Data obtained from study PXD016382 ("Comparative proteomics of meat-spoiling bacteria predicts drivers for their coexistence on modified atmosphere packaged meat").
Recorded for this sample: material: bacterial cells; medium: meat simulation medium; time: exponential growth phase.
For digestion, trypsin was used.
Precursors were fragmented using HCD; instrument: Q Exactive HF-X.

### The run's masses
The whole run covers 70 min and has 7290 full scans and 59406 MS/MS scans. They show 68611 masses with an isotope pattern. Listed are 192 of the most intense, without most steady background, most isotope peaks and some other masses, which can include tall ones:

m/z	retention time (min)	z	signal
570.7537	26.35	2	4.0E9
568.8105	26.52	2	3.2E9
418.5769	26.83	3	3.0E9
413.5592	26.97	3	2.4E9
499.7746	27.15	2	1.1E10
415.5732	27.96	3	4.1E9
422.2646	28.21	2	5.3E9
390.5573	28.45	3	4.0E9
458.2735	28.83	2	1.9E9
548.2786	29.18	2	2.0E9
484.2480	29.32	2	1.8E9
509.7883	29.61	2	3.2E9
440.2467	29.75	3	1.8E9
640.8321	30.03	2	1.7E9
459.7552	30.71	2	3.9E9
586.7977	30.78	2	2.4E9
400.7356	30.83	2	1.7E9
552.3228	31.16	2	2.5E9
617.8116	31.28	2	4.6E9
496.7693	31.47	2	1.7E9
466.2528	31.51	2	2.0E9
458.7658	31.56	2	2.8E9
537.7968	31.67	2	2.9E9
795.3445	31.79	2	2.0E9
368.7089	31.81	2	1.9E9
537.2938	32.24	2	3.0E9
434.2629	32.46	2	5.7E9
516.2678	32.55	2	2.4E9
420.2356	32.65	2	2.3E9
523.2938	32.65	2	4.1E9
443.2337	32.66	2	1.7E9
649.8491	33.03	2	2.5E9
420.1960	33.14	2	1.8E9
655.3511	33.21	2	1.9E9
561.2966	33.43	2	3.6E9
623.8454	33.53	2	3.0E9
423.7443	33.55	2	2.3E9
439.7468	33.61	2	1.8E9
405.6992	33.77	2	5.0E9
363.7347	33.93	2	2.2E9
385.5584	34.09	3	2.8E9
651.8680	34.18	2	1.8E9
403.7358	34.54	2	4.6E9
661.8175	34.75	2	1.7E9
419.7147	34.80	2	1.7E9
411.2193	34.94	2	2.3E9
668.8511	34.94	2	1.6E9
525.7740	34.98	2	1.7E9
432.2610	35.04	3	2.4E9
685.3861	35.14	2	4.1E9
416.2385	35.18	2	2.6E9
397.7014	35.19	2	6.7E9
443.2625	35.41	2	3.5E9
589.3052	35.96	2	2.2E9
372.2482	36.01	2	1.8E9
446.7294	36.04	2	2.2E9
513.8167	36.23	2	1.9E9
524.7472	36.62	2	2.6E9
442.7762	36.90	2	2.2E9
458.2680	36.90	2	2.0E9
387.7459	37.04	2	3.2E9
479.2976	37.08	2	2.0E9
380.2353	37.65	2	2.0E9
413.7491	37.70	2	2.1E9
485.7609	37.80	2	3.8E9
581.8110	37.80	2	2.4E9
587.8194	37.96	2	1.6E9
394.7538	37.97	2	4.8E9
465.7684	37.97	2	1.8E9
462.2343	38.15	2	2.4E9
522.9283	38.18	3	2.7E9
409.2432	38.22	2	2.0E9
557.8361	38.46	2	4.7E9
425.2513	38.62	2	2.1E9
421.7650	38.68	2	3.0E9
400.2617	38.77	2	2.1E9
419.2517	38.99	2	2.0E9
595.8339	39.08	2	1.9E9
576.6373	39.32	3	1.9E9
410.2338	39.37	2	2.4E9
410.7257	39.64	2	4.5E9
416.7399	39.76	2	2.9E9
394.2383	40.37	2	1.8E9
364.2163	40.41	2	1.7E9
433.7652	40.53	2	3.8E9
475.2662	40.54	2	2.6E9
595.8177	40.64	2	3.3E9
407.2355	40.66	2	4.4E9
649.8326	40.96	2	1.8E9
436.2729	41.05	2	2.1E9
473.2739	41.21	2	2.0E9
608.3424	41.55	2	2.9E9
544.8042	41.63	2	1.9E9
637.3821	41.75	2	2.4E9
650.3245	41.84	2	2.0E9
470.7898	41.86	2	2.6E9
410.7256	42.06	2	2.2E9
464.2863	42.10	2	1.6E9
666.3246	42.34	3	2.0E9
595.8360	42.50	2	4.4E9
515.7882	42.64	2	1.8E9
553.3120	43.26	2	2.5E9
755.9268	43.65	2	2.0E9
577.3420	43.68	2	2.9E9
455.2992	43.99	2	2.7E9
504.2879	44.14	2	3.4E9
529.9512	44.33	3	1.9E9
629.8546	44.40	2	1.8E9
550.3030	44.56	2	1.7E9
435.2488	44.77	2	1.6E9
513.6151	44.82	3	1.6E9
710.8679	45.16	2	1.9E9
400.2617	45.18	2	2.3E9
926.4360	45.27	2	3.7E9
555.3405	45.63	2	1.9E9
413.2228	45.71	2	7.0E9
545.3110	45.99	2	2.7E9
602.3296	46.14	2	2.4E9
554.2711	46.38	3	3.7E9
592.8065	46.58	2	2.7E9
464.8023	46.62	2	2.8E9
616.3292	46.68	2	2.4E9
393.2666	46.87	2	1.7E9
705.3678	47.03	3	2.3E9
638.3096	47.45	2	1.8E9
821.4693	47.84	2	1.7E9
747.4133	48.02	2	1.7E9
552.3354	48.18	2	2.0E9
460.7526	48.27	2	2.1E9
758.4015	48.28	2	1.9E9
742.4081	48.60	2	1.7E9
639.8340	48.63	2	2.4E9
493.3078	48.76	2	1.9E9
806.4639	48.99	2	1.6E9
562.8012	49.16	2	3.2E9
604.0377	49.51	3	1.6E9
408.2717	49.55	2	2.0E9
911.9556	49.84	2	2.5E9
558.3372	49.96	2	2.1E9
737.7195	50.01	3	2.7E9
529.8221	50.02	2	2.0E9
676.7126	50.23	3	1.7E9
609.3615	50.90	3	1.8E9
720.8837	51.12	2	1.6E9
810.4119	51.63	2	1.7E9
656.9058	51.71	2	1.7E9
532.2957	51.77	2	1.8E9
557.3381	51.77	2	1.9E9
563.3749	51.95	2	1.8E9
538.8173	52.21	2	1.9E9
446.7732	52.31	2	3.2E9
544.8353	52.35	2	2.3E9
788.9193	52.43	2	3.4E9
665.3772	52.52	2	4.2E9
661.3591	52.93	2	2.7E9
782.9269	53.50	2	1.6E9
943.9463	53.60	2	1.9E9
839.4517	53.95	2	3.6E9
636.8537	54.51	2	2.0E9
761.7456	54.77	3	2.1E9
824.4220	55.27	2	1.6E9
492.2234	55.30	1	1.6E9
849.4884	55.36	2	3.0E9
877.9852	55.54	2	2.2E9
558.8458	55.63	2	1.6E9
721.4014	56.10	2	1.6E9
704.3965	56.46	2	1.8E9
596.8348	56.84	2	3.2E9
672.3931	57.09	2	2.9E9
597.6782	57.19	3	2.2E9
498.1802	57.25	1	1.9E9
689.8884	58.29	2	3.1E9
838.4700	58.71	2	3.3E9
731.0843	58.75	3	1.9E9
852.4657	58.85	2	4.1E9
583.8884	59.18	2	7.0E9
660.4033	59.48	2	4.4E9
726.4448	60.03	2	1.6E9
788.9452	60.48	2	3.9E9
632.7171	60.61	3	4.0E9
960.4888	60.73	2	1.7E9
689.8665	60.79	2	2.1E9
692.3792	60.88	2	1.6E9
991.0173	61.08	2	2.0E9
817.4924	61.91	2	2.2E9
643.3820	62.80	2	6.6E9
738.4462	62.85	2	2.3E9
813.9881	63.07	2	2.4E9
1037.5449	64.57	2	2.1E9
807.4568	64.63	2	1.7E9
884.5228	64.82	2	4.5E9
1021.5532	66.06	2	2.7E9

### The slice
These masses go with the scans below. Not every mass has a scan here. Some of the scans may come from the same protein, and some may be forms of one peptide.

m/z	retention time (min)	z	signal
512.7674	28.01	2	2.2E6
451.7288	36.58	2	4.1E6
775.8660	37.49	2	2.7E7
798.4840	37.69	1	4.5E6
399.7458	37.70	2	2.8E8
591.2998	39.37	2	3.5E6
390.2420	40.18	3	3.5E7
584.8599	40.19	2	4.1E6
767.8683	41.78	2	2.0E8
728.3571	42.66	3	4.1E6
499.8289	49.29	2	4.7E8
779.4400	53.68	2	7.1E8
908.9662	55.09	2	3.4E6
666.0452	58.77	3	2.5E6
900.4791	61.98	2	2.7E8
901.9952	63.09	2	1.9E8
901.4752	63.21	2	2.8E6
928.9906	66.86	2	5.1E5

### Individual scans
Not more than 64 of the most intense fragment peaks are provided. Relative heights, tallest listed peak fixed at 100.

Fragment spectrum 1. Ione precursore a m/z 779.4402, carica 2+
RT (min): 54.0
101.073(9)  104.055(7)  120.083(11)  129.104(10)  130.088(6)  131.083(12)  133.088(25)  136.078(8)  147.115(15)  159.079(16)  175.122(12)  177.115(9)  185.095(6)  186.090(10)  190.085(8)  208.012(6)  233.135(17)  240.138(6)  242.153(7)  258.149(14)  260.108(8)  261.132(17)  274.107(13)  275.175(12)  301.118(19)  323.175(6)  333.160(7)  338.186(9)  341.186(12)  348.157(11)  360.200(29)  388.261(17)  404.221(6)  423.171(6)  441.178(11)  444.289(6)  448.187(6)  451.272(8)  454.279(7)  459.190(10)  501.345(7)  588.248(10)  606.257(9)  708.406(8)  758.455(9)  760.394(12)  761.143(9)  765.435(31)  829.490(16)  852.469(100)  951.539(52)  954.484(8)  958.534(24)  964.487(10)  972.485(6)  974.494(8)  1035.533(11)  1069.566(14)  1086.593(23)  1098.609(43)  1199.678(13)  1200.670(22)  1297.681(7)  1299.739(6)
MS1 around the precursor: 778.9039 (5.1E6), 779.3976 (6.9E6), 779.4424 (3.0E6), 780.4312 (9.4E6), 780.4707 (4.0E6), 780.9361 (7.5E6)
Marked peaks:
* 147.115 = y1 +K
* 275.175 = y2 +Q
* 388.261 = y3 +L
* 501.345 = y4 +I
* 758.455 = y6 +EQ
* 829.490 = y7 +A
* 958.534 = y8 +E
* 1086.593 = y9 +Q
* 1199.678 = y10 +L
* 258.149 = b3 +VGT
* 130.088 = y1-NH3
* 1069.566 = y9-NH3
* 240.138 = b3-H2O
* 341.186 = b4-H2O
* 129.104 = a2
* 101.073 = imm(Q)
ID: VGTTLQEAEQILQK
Confidence: 0.99
Likely interfering peptide: SADGQFVSGGSILYR, charge 2, m/z 778.90; its peaks: b2 159.079, y1 175.122, b3 274.107, y2 338.186, y3 451.272, b5 459.190, b6 606.257, y7 765.435, y8 852.469, y9 951.539, y10 1098.609

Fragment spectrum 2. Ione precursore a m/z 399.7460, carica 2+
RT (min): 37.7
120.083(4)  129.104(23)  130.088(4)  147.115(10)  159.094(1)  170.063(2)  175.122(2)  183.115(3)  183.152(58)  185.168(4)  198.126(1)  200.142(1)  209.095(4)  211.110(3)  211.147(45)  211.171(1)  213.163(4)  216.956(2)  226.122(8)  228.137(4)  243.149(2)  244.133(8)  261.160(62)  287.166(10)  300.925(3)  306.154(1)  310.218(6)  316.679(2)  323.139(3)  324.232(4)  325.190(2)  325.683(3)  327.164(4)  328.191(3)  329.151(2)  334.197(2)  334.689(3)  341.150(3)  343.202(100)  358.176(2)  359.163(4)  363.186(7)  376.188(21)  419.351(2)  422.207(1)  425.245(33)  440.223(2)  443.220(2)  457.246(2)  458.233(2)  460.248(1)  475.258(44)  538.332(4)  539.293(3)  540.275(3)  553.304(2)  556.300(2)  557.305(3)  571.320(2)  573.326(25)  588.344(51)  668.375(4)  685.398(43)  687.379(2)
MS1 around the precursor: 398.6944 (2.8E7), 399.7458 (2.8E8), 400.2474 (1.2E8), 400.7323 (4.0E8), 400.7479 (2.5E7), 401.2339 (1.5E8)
Marked peaks:
* 147.115 = y1 +K
* 261.160 = y2 +N
* 376.188 = y3 +D
* 475.258 = y4 +V
* 588.344 = y5 +L
* 685.398 = y6 +P
* 343.202 = y6^2
* 211.147 = b2 +LP
* 324.232 = b3 +L
* 538.332 = b5 +VD
* 129.104 = y1-H2O
* 130.088 = y1-NH3
* 243.149 = y2-H2O
* 244.133 = y2-NH3
* 358.176 = y3-H2O
* 359.163 = y3-NH3
* 457.246 = y4-H2O
* 458.233 = y4-NH3
* 571.320 = y5-NH3
* 668.375 = y6-NH3
* 334.197 = y6-H2O^2
* 334.689 = y6-NH3^2
* 183.152 = a2
* 185.168 = internal LV-CO
* 213.163 = internal LV
* 310.218 = internal PLV
* 328.191 = internal LVD
* 329.151 = internal VDN
* 425.245 = internal PLVD
* 539.293 = internal PLVDN
ID: LPLVDNK
Confidence: 0.99

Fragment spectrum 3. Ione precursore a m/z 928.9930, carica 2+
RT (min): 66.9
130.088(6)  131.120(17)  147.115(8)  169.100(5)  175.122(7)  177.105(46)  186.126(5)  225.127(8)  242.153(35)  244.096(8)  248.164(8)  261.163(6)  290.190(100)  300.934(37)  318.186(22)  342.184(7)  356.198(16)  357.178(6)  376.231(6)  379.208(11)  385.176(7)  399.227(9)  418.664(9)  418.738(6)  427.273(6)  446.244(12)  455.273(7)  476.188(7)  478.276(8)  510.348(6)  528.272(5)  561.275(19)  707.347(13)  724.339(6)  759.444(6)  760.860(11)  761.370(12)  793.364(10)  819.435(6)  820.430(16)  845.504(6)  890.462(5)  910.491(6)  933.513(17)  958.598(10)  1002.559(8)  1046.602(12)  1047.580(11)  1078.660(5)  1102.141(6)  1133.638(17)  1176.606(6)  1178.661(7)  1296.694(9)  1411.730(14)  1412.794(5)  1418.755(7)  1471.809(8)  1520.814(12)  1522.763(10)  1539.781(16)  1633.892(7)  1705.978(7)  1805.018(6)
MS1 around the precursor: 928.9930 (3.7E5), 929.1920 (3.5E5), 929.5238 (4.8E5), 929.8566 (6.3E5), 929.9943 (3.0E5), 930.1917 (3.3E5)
Marked peaks:
* 147.115 = y1 +K
* 248.164 = y2 +T
* 379.208 = y3 +M
* 478.276 = y4 +V
* 707.347 = y6 +ND
* 820.430 = y7 +I
* 933.513 = y8 +L
* 1046.602 = y9 +I
* 1133.638 = y10 +S
* 1296.694 = y11 +Y
* 1411.730 = y12 +D
* 1539.781 = y13 +Q
* 318.186 = b2 +(cam)-FI
* 446.244 = b3 +Q
* 561.275 = b4 +D
* 724.339 = b5 +Y
* 130.088 = y1-NH3
* 1522.763 = y13-NH3
* 793.364 = b6-H2O
* 177.105 = a1
* 290.190 = a2
* 242.153 = internal IQ
* 244.096 = internal QD
* 357.178 = internal IQD
ID: (cam)-FIQDYSILINDVMTK
Confidence: 0.70

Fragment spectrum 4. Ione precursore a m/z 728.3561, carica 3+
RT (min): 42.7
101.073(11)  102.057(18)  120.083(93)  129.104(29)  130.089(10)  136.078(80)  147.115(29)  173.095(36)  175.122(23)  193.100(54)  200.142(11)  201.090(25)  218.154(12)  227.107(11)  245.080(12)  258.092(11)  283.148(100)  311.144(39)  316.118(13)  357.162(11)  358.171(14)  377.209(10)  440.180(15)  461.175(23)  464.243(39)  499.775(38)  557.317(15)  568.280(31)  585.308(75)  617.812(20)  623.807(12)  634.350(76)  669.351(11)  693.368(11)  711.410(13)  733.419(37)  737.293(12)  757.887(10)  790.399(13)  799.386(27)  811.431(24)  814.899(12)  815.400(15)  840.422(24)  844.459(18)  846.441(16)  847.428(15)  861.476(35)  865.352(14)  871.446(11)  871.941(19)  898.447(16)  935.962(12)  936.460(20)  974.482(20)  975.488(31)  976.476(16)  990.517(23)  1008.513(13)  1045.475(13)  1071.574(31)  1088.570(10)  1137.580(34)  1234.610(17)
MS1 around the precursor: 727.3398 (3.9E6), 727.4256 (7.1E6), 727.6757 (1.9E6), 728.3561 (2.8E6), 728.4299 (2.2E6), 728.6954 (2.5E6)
Marked peaks:
* 147.115 = y1 +K
* 218.154 = y2 +A
* 1071.574 = y9
* 814.899 = y14^2
* 871.446 = y15^2 +L
* 935.962 = y16^2 +E
* 311.144 = b2 +FY
* 129.104 = y1-H2O
* 130.089 = y1-NH3
* 200.142 = y2-H2O
* 283.148 = a2
* 316.118 = internal DEA
* 101.073 = imm(Q)
* 102.057 = imm(E)
* 120.083 = imm(F)
* 136.078 = imm(Y)
* 815.400 = y14^2 isotope
* 871.941 = y15^2 isotope
* 936.460 = y16^2 isotope
ID: FYELDEANQPQHYNTLAK at M+2
Confidence: 0.55
Also possible: FYELDEAN(deam)QPQHYNTLAK at M+1, 0.20; FYELDEANQPQHYN(deam)TLAK at M+1, 0.05
Likely interfering peptide: KNDNIPSEM(ox)FEQVGISTEK, charge 3, m/z 728.02; its peaks: y3 377.209, y4 464.243, b5 585.308, y6 634.350, y7 733.419, y8 861.476, b9 1045.475

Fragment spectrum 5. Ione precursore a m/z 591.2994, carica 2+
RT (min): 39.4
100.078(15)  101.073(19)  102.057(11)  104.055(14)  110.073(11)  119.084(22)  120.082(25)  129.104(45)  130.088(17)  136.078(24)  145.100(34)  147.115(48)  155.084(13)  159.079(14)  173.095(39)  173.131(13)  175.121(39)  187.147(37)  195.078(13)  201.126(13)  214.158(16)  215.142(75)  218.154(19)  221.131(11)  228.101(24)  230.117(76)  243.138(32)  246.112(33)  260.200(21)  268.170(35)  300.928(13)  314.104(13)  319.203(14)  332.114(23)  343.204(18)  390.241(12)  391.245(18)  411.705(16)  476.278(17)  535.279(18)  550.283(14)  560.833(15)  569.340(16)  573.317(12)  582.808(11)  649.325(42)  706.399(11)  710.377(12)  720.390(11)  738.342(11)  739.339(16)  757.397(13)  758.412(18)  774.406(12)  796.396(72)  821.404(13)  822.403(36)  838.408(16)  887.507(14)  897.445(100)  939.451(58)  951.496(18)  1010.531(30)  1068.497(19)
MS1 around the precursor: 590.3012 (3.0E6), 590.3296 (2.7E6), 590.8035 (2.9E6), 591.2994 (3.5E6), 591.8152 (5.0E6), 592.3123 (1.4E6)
Marked peaks:
* 147.115 = y1 +K
* 260.200 = y2 +I
* 476.278 = y4 +DT
* 710.377 = y6 +SF
* 939.451 = y8 +ND
* 1068.497 = y9 +E
* 243.138 = b2 +IE
* 129.104 = y1-H2O
* 130.088 = y1-NH3
* 215.142 = a2
* 102.057 = imm(E)
* 120.082 = imm(F)
ID: IENDSFDTIK
Confidence: 0.99
Likely interfering peptide: ATLTFNTDTAK, charge 2, m/z 591.81; its peaks: b2 173.095, y2 218.154, y3 319.203, y5 535.279, y6 649.325, y7 796.396, y8 897.445, y9 1010.531

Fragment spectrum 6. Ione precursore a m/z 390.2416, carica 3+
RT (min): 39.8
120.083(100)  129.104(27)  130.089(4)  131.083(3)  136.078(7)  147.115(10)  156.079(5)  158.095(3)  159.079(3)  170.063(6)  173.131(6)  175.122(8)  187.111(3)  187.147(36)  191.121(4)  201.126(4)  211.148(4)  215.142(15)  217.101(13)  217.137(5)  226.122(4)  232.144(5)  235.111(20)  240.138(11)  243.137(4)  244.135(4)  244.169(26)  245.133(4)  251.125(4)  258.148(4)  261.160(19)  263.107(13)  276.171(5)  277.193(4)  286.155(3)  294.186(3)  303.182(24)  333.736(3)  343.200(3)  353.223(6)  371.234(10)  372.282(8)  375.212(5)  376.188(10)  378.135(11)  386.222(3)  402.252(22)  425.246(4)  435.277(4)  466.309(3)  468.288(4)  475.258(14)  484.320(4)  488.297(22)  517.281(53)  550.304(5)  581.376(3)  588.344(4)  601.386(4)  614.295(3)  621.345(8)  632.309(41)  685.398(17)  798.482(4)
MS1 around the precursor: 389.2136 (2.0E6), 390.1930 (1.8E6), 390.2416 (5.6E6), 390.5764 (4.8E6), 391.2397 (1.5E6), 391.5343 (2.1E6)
Relative to scan 2, the neutral mass is about 370.23 Da heavier. Shared peaks include that scan's y1, y2, y3, y4, y5, y6 and y6^2. Shifted by that mass: scan 2's b2 to 581.376 (b5 here).
Marked peaks:
* 147.115 = y1 +K
* 261.160 = y2 +N
* 131.083 = y2^2
* 376.188 = y3 +D
* 475.258 = y4 +V
* 588.344 = y5 +L
* 685.398 = y6 +P
* 343.200 = y6^2
* 798.482 = y7 +L
* 243.137 = b2 +IE
* 371.234 = b3 +K
* 484.320 = b4 +L
* 581.376 = b5 +P
* 129.104 = y1-H2O
* 130.089 = y1-NH3
* 244.135 = y2-NH3
* 353.223 = b3-H2O
* 466.309 = b4-H2O
* 215.142 = a2
ID: IEKLPLVDNK
Confidence: 0.99

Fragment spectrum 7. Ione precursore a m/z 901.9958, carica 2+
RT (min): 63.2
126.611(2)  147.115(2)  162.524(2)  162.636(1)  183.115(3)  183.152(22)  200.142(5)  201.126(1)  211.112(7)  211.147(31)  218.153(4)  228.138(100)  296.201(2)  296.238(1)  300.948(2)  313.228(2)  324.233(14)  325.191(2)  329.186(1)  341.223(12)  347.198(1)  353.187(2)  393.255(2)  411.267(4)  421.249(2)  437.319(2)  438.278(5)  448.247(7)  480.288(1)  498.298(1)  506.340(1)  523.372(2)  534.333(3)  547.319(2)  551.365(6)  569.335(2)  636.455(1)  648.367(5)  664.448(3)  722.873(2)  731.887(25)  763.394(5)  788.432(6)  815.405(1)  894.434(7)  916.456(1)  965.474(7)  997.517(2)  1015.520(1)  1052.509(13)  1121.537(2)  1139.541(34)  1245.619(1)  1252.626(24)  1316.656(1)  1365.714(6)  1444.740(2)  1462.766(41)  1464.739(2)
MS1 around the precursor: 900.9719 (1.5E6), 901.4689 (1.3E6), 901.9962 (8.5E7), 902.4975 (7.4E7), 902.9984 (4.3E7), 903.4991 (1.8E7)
Marked peaks:
* 147.115 = y1 +K
* 218.153 = y2 +A
* 347.198 = y3 +E
* 448.247 = y4 +T
* 547.319 = y5 +V
* 648.367 = y6 +T
* 763.394 = y7 +D
* 894.434 = y8 +M
* 965.474 = y9 +A
* 1052.509 = y10 +S
* 1139.541 = y11 +S
* 1252.626 = y12 +I
* 1365.714 = y13 +I
* 1462.766 = y14 +P
* 731.887 = y14^2
* 788.432 = y15^2 +I
* 228.138 = b2 +LN
* 341.223 = b3 +I
* 438.278 = b4 +P
* 551.365 = b5 +I
* 664.448 = b6 +I
* 201.126 = y2-NH3
* 329.186 = y3-H2O
* 1121.537 = y11-H2O
* 211.112 = b2-NH3
* 421.249 = b4-NH3
* 534.333 = b5-NH3
* 200.142 = a2
* 313.228 = a3
* 523.372 = a5
* 636.455 = a6
* 183.152 = internal IP-CO
* 211.147 = internal IP
* 324.233 = internal IPI
* 325.191 = internal NIP
* 411.267 = internal PIIS
* 437.319 = internal IPII
* 498.298 = internal PIISS
* 569.335 = internal PIISSA
ID: LNIPIISSAMDTVTEAK
Confidence: 0.99

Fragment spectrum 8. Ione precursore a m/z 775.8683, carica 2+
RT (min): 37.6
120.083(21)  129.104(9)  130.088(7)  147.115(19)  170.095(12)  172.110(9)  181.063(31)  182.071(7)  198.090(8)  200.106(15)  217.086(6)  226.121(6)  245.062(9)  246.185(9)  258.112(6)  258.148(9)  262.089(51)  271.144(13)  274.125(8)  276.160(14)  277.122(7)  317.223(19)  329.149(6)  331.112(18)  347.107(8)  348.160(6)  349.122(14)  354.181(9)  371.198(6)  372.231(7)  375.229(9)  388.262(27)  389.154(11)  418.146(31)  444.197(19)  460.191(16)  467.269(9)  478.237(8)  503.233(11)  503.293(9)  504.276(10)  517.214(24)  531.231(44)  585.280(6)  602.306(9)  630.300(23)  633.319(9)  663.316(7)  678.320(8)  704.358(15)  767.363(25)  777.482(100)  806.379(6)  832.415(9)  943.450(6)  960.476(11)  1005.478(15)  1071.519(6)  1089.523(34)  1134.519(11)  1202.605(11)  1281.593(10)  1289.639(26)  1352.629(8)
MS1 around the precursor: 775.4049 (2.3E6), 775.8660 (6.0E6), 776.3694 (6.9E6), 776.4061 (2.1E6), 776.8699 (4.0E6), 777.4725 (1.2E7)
Marked peaks:
* 147.115 = y1 +K
* 276.160 = y2 +E
* 375.229 = y3 +V
* 504.276 = y4 +E
* 633.319 = y5 +E
* 704.358 = y6 +A
* 832.415 = y7 +Q
* 960.476 = y8 +Q
* 1089.523 = y9 +E
* 1202.605 = y10 +I
* 1289.639 = y11 +S
* 262.089 = b2 +NM(ox)
* 349.122 = b3 +S
* 129.104 = y1-H2O
* 130.088 = y1-NH3
* 258.148 = y2-H2O
* 943.450 = y8-NH3
* 1071.519 = y9-H2O
* 198.090 = b2-CH4SO
* 245.062 = b2-NH3
* 331.112 = b3-H2O
* 444.197 = b4-H2O
* 329.149 = internal QAE
* 371.198 = internal IEQ
ID: NM(ox)SIEQQAEEVEK
Confidence: 0.99

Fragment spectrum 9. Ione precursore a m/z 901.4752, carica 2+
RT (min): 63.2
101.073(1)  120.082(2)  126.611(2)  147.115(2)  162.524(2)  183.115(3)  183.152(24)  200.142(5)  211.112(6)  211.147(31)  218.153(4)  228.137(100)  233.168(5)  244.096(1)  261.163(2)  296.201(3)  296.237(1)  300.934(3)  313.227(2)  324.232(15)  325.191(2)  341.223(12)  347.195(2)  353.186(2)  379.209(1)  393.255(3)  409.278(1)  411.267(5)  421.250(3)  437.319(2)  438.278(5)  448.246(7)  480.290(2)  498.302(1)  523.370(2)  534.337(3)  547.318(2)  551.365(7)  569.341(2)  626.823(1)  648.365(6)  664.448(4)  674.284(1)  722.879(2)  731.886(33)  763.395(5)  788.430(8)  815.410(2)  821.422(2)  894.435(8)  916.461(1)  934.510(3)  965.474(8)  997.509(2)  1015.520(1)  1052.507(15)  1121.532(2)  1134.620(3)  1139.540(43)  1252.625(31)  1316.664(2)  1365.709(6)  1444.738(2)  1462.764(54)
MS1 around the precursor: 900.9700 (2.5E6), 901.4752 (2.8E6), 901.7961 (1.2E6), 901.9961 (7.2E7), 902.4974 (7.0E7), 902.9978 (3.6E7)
Marked peaks: nothing assigned
ID: no reliable match

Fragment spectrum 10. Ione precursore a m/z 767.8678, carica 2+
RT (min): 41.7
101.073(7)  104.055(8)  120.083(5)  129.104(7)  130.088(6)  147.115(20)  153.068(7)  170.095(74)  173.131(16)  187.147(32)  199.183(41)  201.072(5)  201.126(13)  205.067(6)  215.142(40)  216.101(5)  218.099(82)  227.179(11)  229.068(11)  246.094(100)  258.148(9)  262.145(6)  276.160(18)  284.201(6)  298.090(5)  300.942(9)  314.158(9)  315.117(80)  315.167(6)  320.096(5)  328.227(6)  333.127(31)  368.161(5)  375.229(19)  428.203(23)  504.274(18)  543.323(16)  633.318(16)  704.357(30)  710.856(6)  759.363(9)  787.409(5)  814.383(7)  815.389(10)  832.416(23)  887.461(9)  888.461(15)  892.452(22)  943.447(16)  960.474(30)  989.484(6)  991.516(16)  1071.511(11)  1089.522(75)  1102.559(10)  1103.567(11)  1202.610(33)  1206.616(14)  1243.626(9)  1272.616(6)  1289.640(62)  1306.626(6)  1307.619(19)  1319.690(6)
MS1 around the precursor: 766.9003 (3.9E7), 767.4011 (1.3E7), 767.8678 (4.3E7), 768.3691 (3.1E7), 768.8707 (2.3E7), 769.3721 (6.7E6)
Relative to scan 8, the neutral mass is about 16.00 Da lighter. The peaks in common include scan 8's y4, y5, y6, y7, y8, y9, y10 and y11. Moved by the same mass: that scan's b2 to 246.094, b3 to 333.127.
Marked peaks:
* 147.115 = y1 +K
* 276.160 = y2 +E
* 375.229 = y3 +V
* 504.274 = y4 +E
* 633.318 = y5 +E
* 704.357 = y6 +A
* 832.416 = y7 +Q
* 960.474 = y8 +Q
* 1089.522 = y9 +E
* 1202.610 = y10 +I
* 1289.640 = y11 +S
* 246.094 = b2 +NM
* 333.127 = b3 +S
* 129.104 = y1-H2O
* 130.088 = y1-NH3
* 258.148 = y2-H2O
* 815.389 = y7-NH3
* 943.447 = y8-NH3
* 1071.511 = y9-H2O
* 1272.616 = y11-NH3
* 229.068 = b2-NH3
* 315.117 = b3-H2O
* 428.203 = b4-H2O
* 218.099 = a2
* 173.131 = internal SI-CO
* 201.126 = internal SI
* 101.073 = imm(Q)
* 104.055 = imm(M)
ID: NMSIEQQAEEVEK
Confidence: 0.99

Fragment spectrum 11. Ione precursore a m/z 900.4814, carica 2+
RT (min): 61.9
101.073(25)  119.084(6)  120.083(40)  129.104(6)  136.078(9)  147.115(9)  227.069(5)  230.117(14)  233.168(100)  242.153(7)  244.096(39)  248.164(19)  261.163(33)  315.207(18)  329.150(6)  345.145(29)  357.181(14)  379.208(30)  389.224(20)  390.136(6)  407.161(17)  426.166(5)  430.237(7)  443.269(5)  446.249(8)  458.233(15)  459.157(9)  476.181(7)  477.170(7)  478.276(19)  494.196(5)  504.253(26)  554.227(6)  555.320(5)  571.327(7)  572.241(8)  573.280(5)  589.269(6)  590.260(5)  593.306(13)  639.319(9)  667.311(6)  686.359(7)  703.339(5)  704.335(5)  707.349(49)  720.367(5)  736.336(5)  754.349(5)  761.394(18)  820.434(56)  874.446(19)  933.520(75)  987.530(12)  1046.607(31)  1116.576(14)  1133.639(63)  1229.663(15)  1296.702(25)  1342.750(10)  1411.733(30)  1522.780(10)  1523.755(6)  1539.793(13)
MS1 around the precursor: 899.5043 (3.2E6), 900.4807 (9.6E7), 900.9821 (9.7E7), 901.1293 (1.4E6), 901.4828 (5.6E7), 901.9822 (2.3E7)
Marked peaks:
* 147.115 = y1 +K
* 248.164 = y2 +T
* 379.208 = y3 +M
* 478.276 = y4 +V
* 593.306 = y5 +D
* 707.349 = y6 +N
* 820.434 = y7 +I
* 933.520 = y8 +L
* 1046.607 = y9 +I
* 1133.639 = y10 +S
* 1296.702 = y11 +Y
* 1411.733 = y12 +D
* 1539.793 = y13 +Q
* 261.163 = b2 +FI
* 389.224 = b3 +Q
* 504.253 = b4 +D
* 667.311 = b5 +Y
* 754.349 = b6 +S
* 129.104 = y1-H2O
* 761.394 = y13-H2O^2
* 736.336 = b6-H2O
* 233.168 = a2
* 639.319 = a5
* 242.153 = internal IQ
* 244.096 = internal QD
* 329.150 = internal NDV
* 357.181 = internal IQD
* 407.161 = internal QDY
* 494.196 = internal QDYS
* 101.073 = imm(Q)
* 120.083 = imm(F)
* 136.078 = imm(Y)
ID: FIQDYSILINDVMTK
Confidence: 0.99
Likely interfering peptide: TQDILLEIGLEEMPAK, charge 2, m/z 900.49; its peaks: b2 230.117, y3 315.207, b3 345.145, y4 446.249, b4 458.233, y6 704.335, y8 874.446, y9 987.530, y10 1116.576, y11 1229.663, y12 1342.750

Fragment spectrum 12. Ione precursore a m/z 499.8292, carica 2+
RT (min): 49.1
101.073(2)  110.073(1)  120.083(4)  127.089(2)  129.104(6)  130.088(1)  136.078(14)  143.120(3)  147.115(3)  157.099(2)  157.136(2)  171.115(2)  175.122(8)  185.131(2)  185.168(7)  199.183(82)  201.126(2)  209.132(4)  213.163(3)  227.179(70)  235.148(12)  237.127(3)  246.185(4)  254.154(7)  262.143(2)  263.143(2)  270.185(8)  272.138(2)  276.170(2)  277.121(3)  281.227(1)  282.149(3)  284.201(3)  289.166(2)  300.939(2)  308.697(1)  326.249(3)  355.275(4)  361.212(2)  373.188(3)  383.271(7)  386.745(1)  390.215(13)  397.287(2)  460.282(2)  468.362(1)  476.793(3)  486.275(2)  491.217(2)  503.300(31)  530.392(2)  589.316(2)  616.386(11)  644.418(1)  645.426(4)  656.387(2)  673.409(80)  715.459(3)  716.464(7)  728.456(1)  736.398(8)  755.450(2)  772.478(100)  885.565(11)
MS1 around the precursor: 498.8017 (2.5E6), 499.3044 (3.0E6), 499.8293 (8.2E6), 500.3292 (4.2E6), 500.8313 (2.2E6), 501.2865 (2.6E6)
Marked peaks:
* 175.122 = y1 +R
* 289.166 = y2 +N
* 390.215 = y3 +T
* 503.300 = y4 +L
* 616.386 = y5 +I
* 308.697 = y5^2
* 673.409 = y6 +G
* 772.478 = y7 +V
* 386.745 = y7^2
* 885.565 = y8 +L
* 227.179 = b2 +IL
* 326.249 = b3 +V
* 383.271 = b4 +G
* 272.138 = y2-NH3
* 373.188 = y3-NH3
* 486.275 = y4-NH3
* 656.387 = y6-NH3
* 755.450 = y7-NH3
* 199.183 = a2
* 355.275 = a4
* 129.104 = internal VG-CO
* 143.120 = internal GI-CO
* 157.099 = internal VG
* 171.115 = internal GI
* 185.168 = internal LV-CO
* 213.163 = internal LV
* 270.185 = internal LVG
* 284.201 = internal GIL
ID: ILVGILTNR
Confidence: 0.50
Also possible: ILVGIITNR, 0.50

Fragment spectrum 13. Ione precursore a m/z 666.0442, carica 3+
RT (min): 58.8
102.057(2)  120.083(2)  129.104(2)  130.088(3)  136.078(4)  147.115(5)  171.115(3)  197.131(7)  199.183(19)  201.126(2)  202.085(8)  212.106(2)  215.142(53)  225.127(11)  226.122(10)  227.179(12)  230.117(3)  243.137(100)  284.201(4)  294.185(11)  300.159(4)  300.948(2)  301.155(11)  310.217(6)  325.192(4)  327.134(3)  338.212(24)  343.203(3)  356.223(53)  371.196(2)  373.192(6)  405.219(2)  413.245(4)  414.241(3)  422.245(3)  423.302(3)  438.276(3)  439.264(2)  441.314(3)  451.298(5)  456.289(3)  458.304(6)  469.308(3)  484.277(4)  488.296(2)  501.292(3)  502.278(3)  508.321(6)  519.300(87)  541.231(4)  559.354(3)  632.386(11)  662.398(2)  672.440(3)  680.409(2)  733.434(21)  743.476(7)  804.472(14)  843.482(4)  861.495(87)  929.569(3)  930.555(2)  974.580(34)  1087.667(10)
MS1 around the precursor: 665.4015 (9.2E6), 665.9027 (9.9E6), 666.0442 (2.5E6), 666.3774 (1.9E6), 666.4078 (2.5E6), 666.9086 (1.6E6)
Marked peaks:
* 147.115 = y1 +K
* 458.304 = y4 +PTL
* 559.354 = y5 +T
* 672.440 = y6 +L
* 743.476 = y7 +A
* 202.085 = b2 +SN
* 301.155 = b3 +V
* 414.241 = b4 +L
* 129.104 = y1-H2O
* 130.088 = y1-NH3
* 456.289 = y9-H2O^2
ID: SNVLPNDVDLSVALTPTLK
Confidence: 0.90
Likely interfering peptide: ELLLGATLPQFK, charge 2, m/z 665.40; its peaks: b2 243.137, y2 294.185, b3 356.223, y3 422.245, b4 469.308, y4 519.300, y5 632.386, y6 733.434, y7 804.472, y8 861.495, y9 974.580, y10 1087.667

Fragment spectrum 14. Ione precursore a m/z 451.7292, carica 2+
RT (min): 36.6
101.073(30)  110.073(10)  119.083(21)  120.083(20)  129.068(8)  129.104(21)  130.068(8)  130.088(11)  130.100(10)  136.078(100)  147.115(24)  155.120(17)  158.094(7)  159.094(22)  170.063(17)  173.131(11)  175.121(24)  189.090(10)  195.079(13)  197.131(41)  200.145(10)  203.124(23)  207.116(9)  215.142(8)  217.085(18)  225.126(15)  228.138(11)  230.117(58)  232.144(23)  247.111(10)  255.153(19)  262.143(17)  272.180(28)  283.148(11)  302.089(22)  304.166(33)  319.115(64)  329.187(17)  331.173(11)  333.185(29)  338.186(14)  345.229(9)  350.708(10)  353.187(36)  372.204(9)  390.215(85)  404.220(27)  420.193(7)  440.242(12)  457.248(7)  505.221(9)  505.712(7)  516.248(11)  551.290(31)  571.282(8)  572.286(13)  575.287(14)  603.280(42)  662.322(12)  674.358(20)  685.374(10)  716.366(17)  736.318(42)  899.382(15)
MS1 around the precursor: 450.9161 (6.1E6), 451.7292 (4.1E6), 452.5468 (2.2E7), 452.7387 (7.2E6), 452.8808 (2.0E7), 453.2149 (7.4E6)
Marked peaks:
* 175.121 = y1 +R
* 304.166 = y2 +E
* 516.248 = y4 +PD
* 603.280 = y5 +S
* 716.366 = y6 +L
* 158.094 = y1-NH3
* 272.180 = a2
* 159.094 = imm(W)
ID: WLSPDER
Confidence: 0.90

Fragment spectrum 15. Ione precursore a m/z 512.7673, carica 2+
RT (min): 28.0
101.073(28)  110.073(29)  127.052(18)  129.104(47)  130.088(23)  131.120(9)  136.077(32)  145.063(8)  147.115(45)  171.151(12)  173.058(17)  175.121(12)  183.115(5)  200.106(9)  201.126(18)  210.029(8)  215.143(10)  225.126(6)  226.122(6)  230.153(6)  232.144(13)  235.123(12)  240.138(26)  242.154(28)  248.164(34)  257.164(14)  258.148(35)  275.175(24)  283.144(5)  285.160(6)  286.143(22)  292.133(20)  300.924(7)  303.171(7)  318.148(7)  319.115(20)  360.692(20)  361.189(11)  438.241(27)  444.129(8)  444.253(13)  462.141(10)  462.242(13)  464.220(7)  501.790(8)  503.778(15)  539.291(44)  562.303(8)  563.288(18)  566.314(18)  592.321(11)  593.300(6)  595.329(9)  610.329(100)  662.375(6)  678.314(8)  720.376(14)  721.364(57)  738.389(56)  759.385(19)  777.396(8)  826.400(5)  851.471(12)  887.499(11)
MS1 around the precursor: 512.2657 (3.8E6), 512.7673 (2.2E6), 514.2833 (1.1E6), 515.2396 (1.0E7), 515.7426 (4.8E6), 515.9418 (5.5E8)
Marked peaks:
* 147.115 = y1 +K
* 275.175 = y2 +Q
* 438.241 = y3 +Y
* 539.291 = y4 +T
* 610.329 = y5 +A
* 738.389 = y6 +Q
* 851.471 = y7 +I
* 173.058 = b2 +GD
* 286.143 = b3 +I
* 129.104 = y1-H2O
* 130.088 = y1-NH3
* 257.164 = y2-H2O
* 592.321 = y5-H2O
* 593.300 = y5-NH3
* 720.376 = y6-H2O
* 721.364 = y6-NH3
* 360.692 = y6-H2O^2
* 361.189 = y6-NH3^2
* 145.063 = a2
* 258.148 = a3
* 200.106 = internal QA
* 242.154 = internal IQ
* 292.133 = internal YQ
* 464.220 = internal QATY
* 101.073 = imm(Q)
* 136.077 = imm(Y)
ID: GDIQATYQK at M+1
Confidence: 0.99

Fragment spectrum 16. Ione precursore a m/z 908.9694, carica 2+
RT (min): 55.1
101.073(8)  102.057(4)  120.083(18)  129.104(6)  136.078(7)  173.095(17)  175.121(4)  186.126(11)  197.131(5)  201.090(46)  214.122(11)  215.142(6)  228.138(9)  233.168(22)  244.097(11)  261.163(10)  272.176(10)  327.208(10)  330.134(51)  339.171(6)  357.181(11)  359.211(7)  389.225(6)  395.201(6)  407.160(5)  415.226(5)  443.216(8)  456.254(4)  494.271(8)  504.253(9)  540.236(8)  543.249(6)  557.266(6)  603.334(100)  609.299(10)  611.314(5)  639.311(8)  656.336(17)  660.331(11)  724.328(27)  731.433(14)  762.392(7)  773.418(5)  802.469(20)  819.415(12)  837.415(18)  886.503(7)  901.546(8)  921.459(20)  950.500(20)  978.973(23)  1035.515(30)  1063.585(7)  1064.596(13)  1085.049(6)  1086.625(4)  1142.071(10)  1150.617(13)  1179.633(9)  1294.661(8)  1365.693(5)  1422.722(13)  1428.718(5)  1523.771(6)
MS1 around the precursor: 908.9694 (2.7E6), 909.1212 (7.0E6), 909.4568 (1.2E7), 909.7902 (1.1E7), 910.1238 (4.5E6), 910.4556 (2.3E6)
Relative to scan 11, the neutral mass is about 16.98 Da heavier. The peaks in common include that scan's b2, b3 and b4. Shifted by that mass: scan 11's y6 to 724.328, y7 to 837.415, y8 to 950.500, y9 to 1063.585, y10 to 1150.617.
Marked peaks:
* 395.201 = y3 +M(ox)TK
* 494.271 = y4 +V
* 609.299 = y5 +D
* 724.328 = y6 +N(deam)
* 837.415 = y7 +I
* 950.500 = y8 +L
* 1063.585 = y9 +I
* 1150.617 = y10 +S
* 1428.718 = y12 +DY
* 261.163 = b2 +FI
* 389.225 = b3 +Q
* 504.253 = b4 +D
* 129.104 = y1-H2O
* 660.331 = y6-CH4SO
* 773.418 = y7-CH4SO
* 886.503 = y8-CH4SO
* 1086.625 = y10-CH4SO
* 233.168 = a2
* 330.134 = internal N(deam)DV
* 357.181 = internal IQD
* 407.160 = internal QDY
* 443.216 = internal IN(deam)DV
* 101.073 = imm(Q)
* 120.083 = imm(F)
* 136.078 = imm(Y)
ID: FIQDYSILIN(deam)DVM(ox)TK
Confidence: 0.99

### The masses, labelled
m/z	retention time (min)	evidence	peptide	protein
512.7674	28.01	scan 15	GDIQATYQK at M+1	Alpha-mannosidase (A0A1D2KUH3)
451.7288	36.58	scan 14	WLSPDER	Alpha-mannosidase (A0A1D2KUH3)
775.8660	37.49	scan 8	NM(ox)SIEQQAEEVEK	guaB
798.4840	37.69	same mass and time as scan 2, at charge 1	LPLVDNK	guaB
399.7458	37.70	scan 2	LPLVDNK	guaB
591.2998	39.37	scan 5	IENDSFDTIK	Alpha-mannosidase (A0A1D2KUH3)
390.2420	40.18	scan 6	IEKLPLVDNK	guaB
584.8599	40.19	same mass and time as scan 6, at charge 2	IEKLPLVDNK	guaB
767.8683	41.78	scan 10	NMSIEQQAEEVEK	guaB
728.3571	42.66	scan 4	FYELDEANQPQHYNTLAK at M+2 (uncertain)	Alpha-mannosidase (A0A1D2KUH3)
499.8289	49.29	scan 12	ILVGILTNR (I or L uncertain)	guaB
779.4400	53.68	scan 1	VGTTLQEAEQILQK	guaB
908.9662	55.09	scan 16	FIQDYSILIN(deam)DVM(ox)TK	guaB
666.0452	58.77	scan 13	SNVLPNDVDLSVALTPTLK	guaB
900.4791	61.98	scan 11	FIQDYSILINDVMTK	guaB
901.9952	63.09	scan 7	LNIPIISSAMDTVTEAK	guaB
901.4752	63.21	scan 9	unknown	-
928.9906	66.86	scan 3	(cam)-FIQDYSILINDVMTK (uncertain)	guaB, if the peptide is right

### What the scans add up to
- Scans 1, 2, 6, 7, 8, 10, 11, 12, 13 and 16: 8 peptides of Inosine-5'-monophosphate dehydrogenase (guaB, A0A1D2KFH5). These scans cover residues 23-58, 75-87, 133-141, 145-159, 167-180 and 183-192 of its 491 residues. Scan 3 may belong here too.
- Scans 4, 5, 14 and 15: 4 peptides of Alpha-mannosidase (CNY62_00310, A0A1D2KUH3). These scans cover residues 249-258, 299-316, 368-374 and 464-472 of its 734 residues.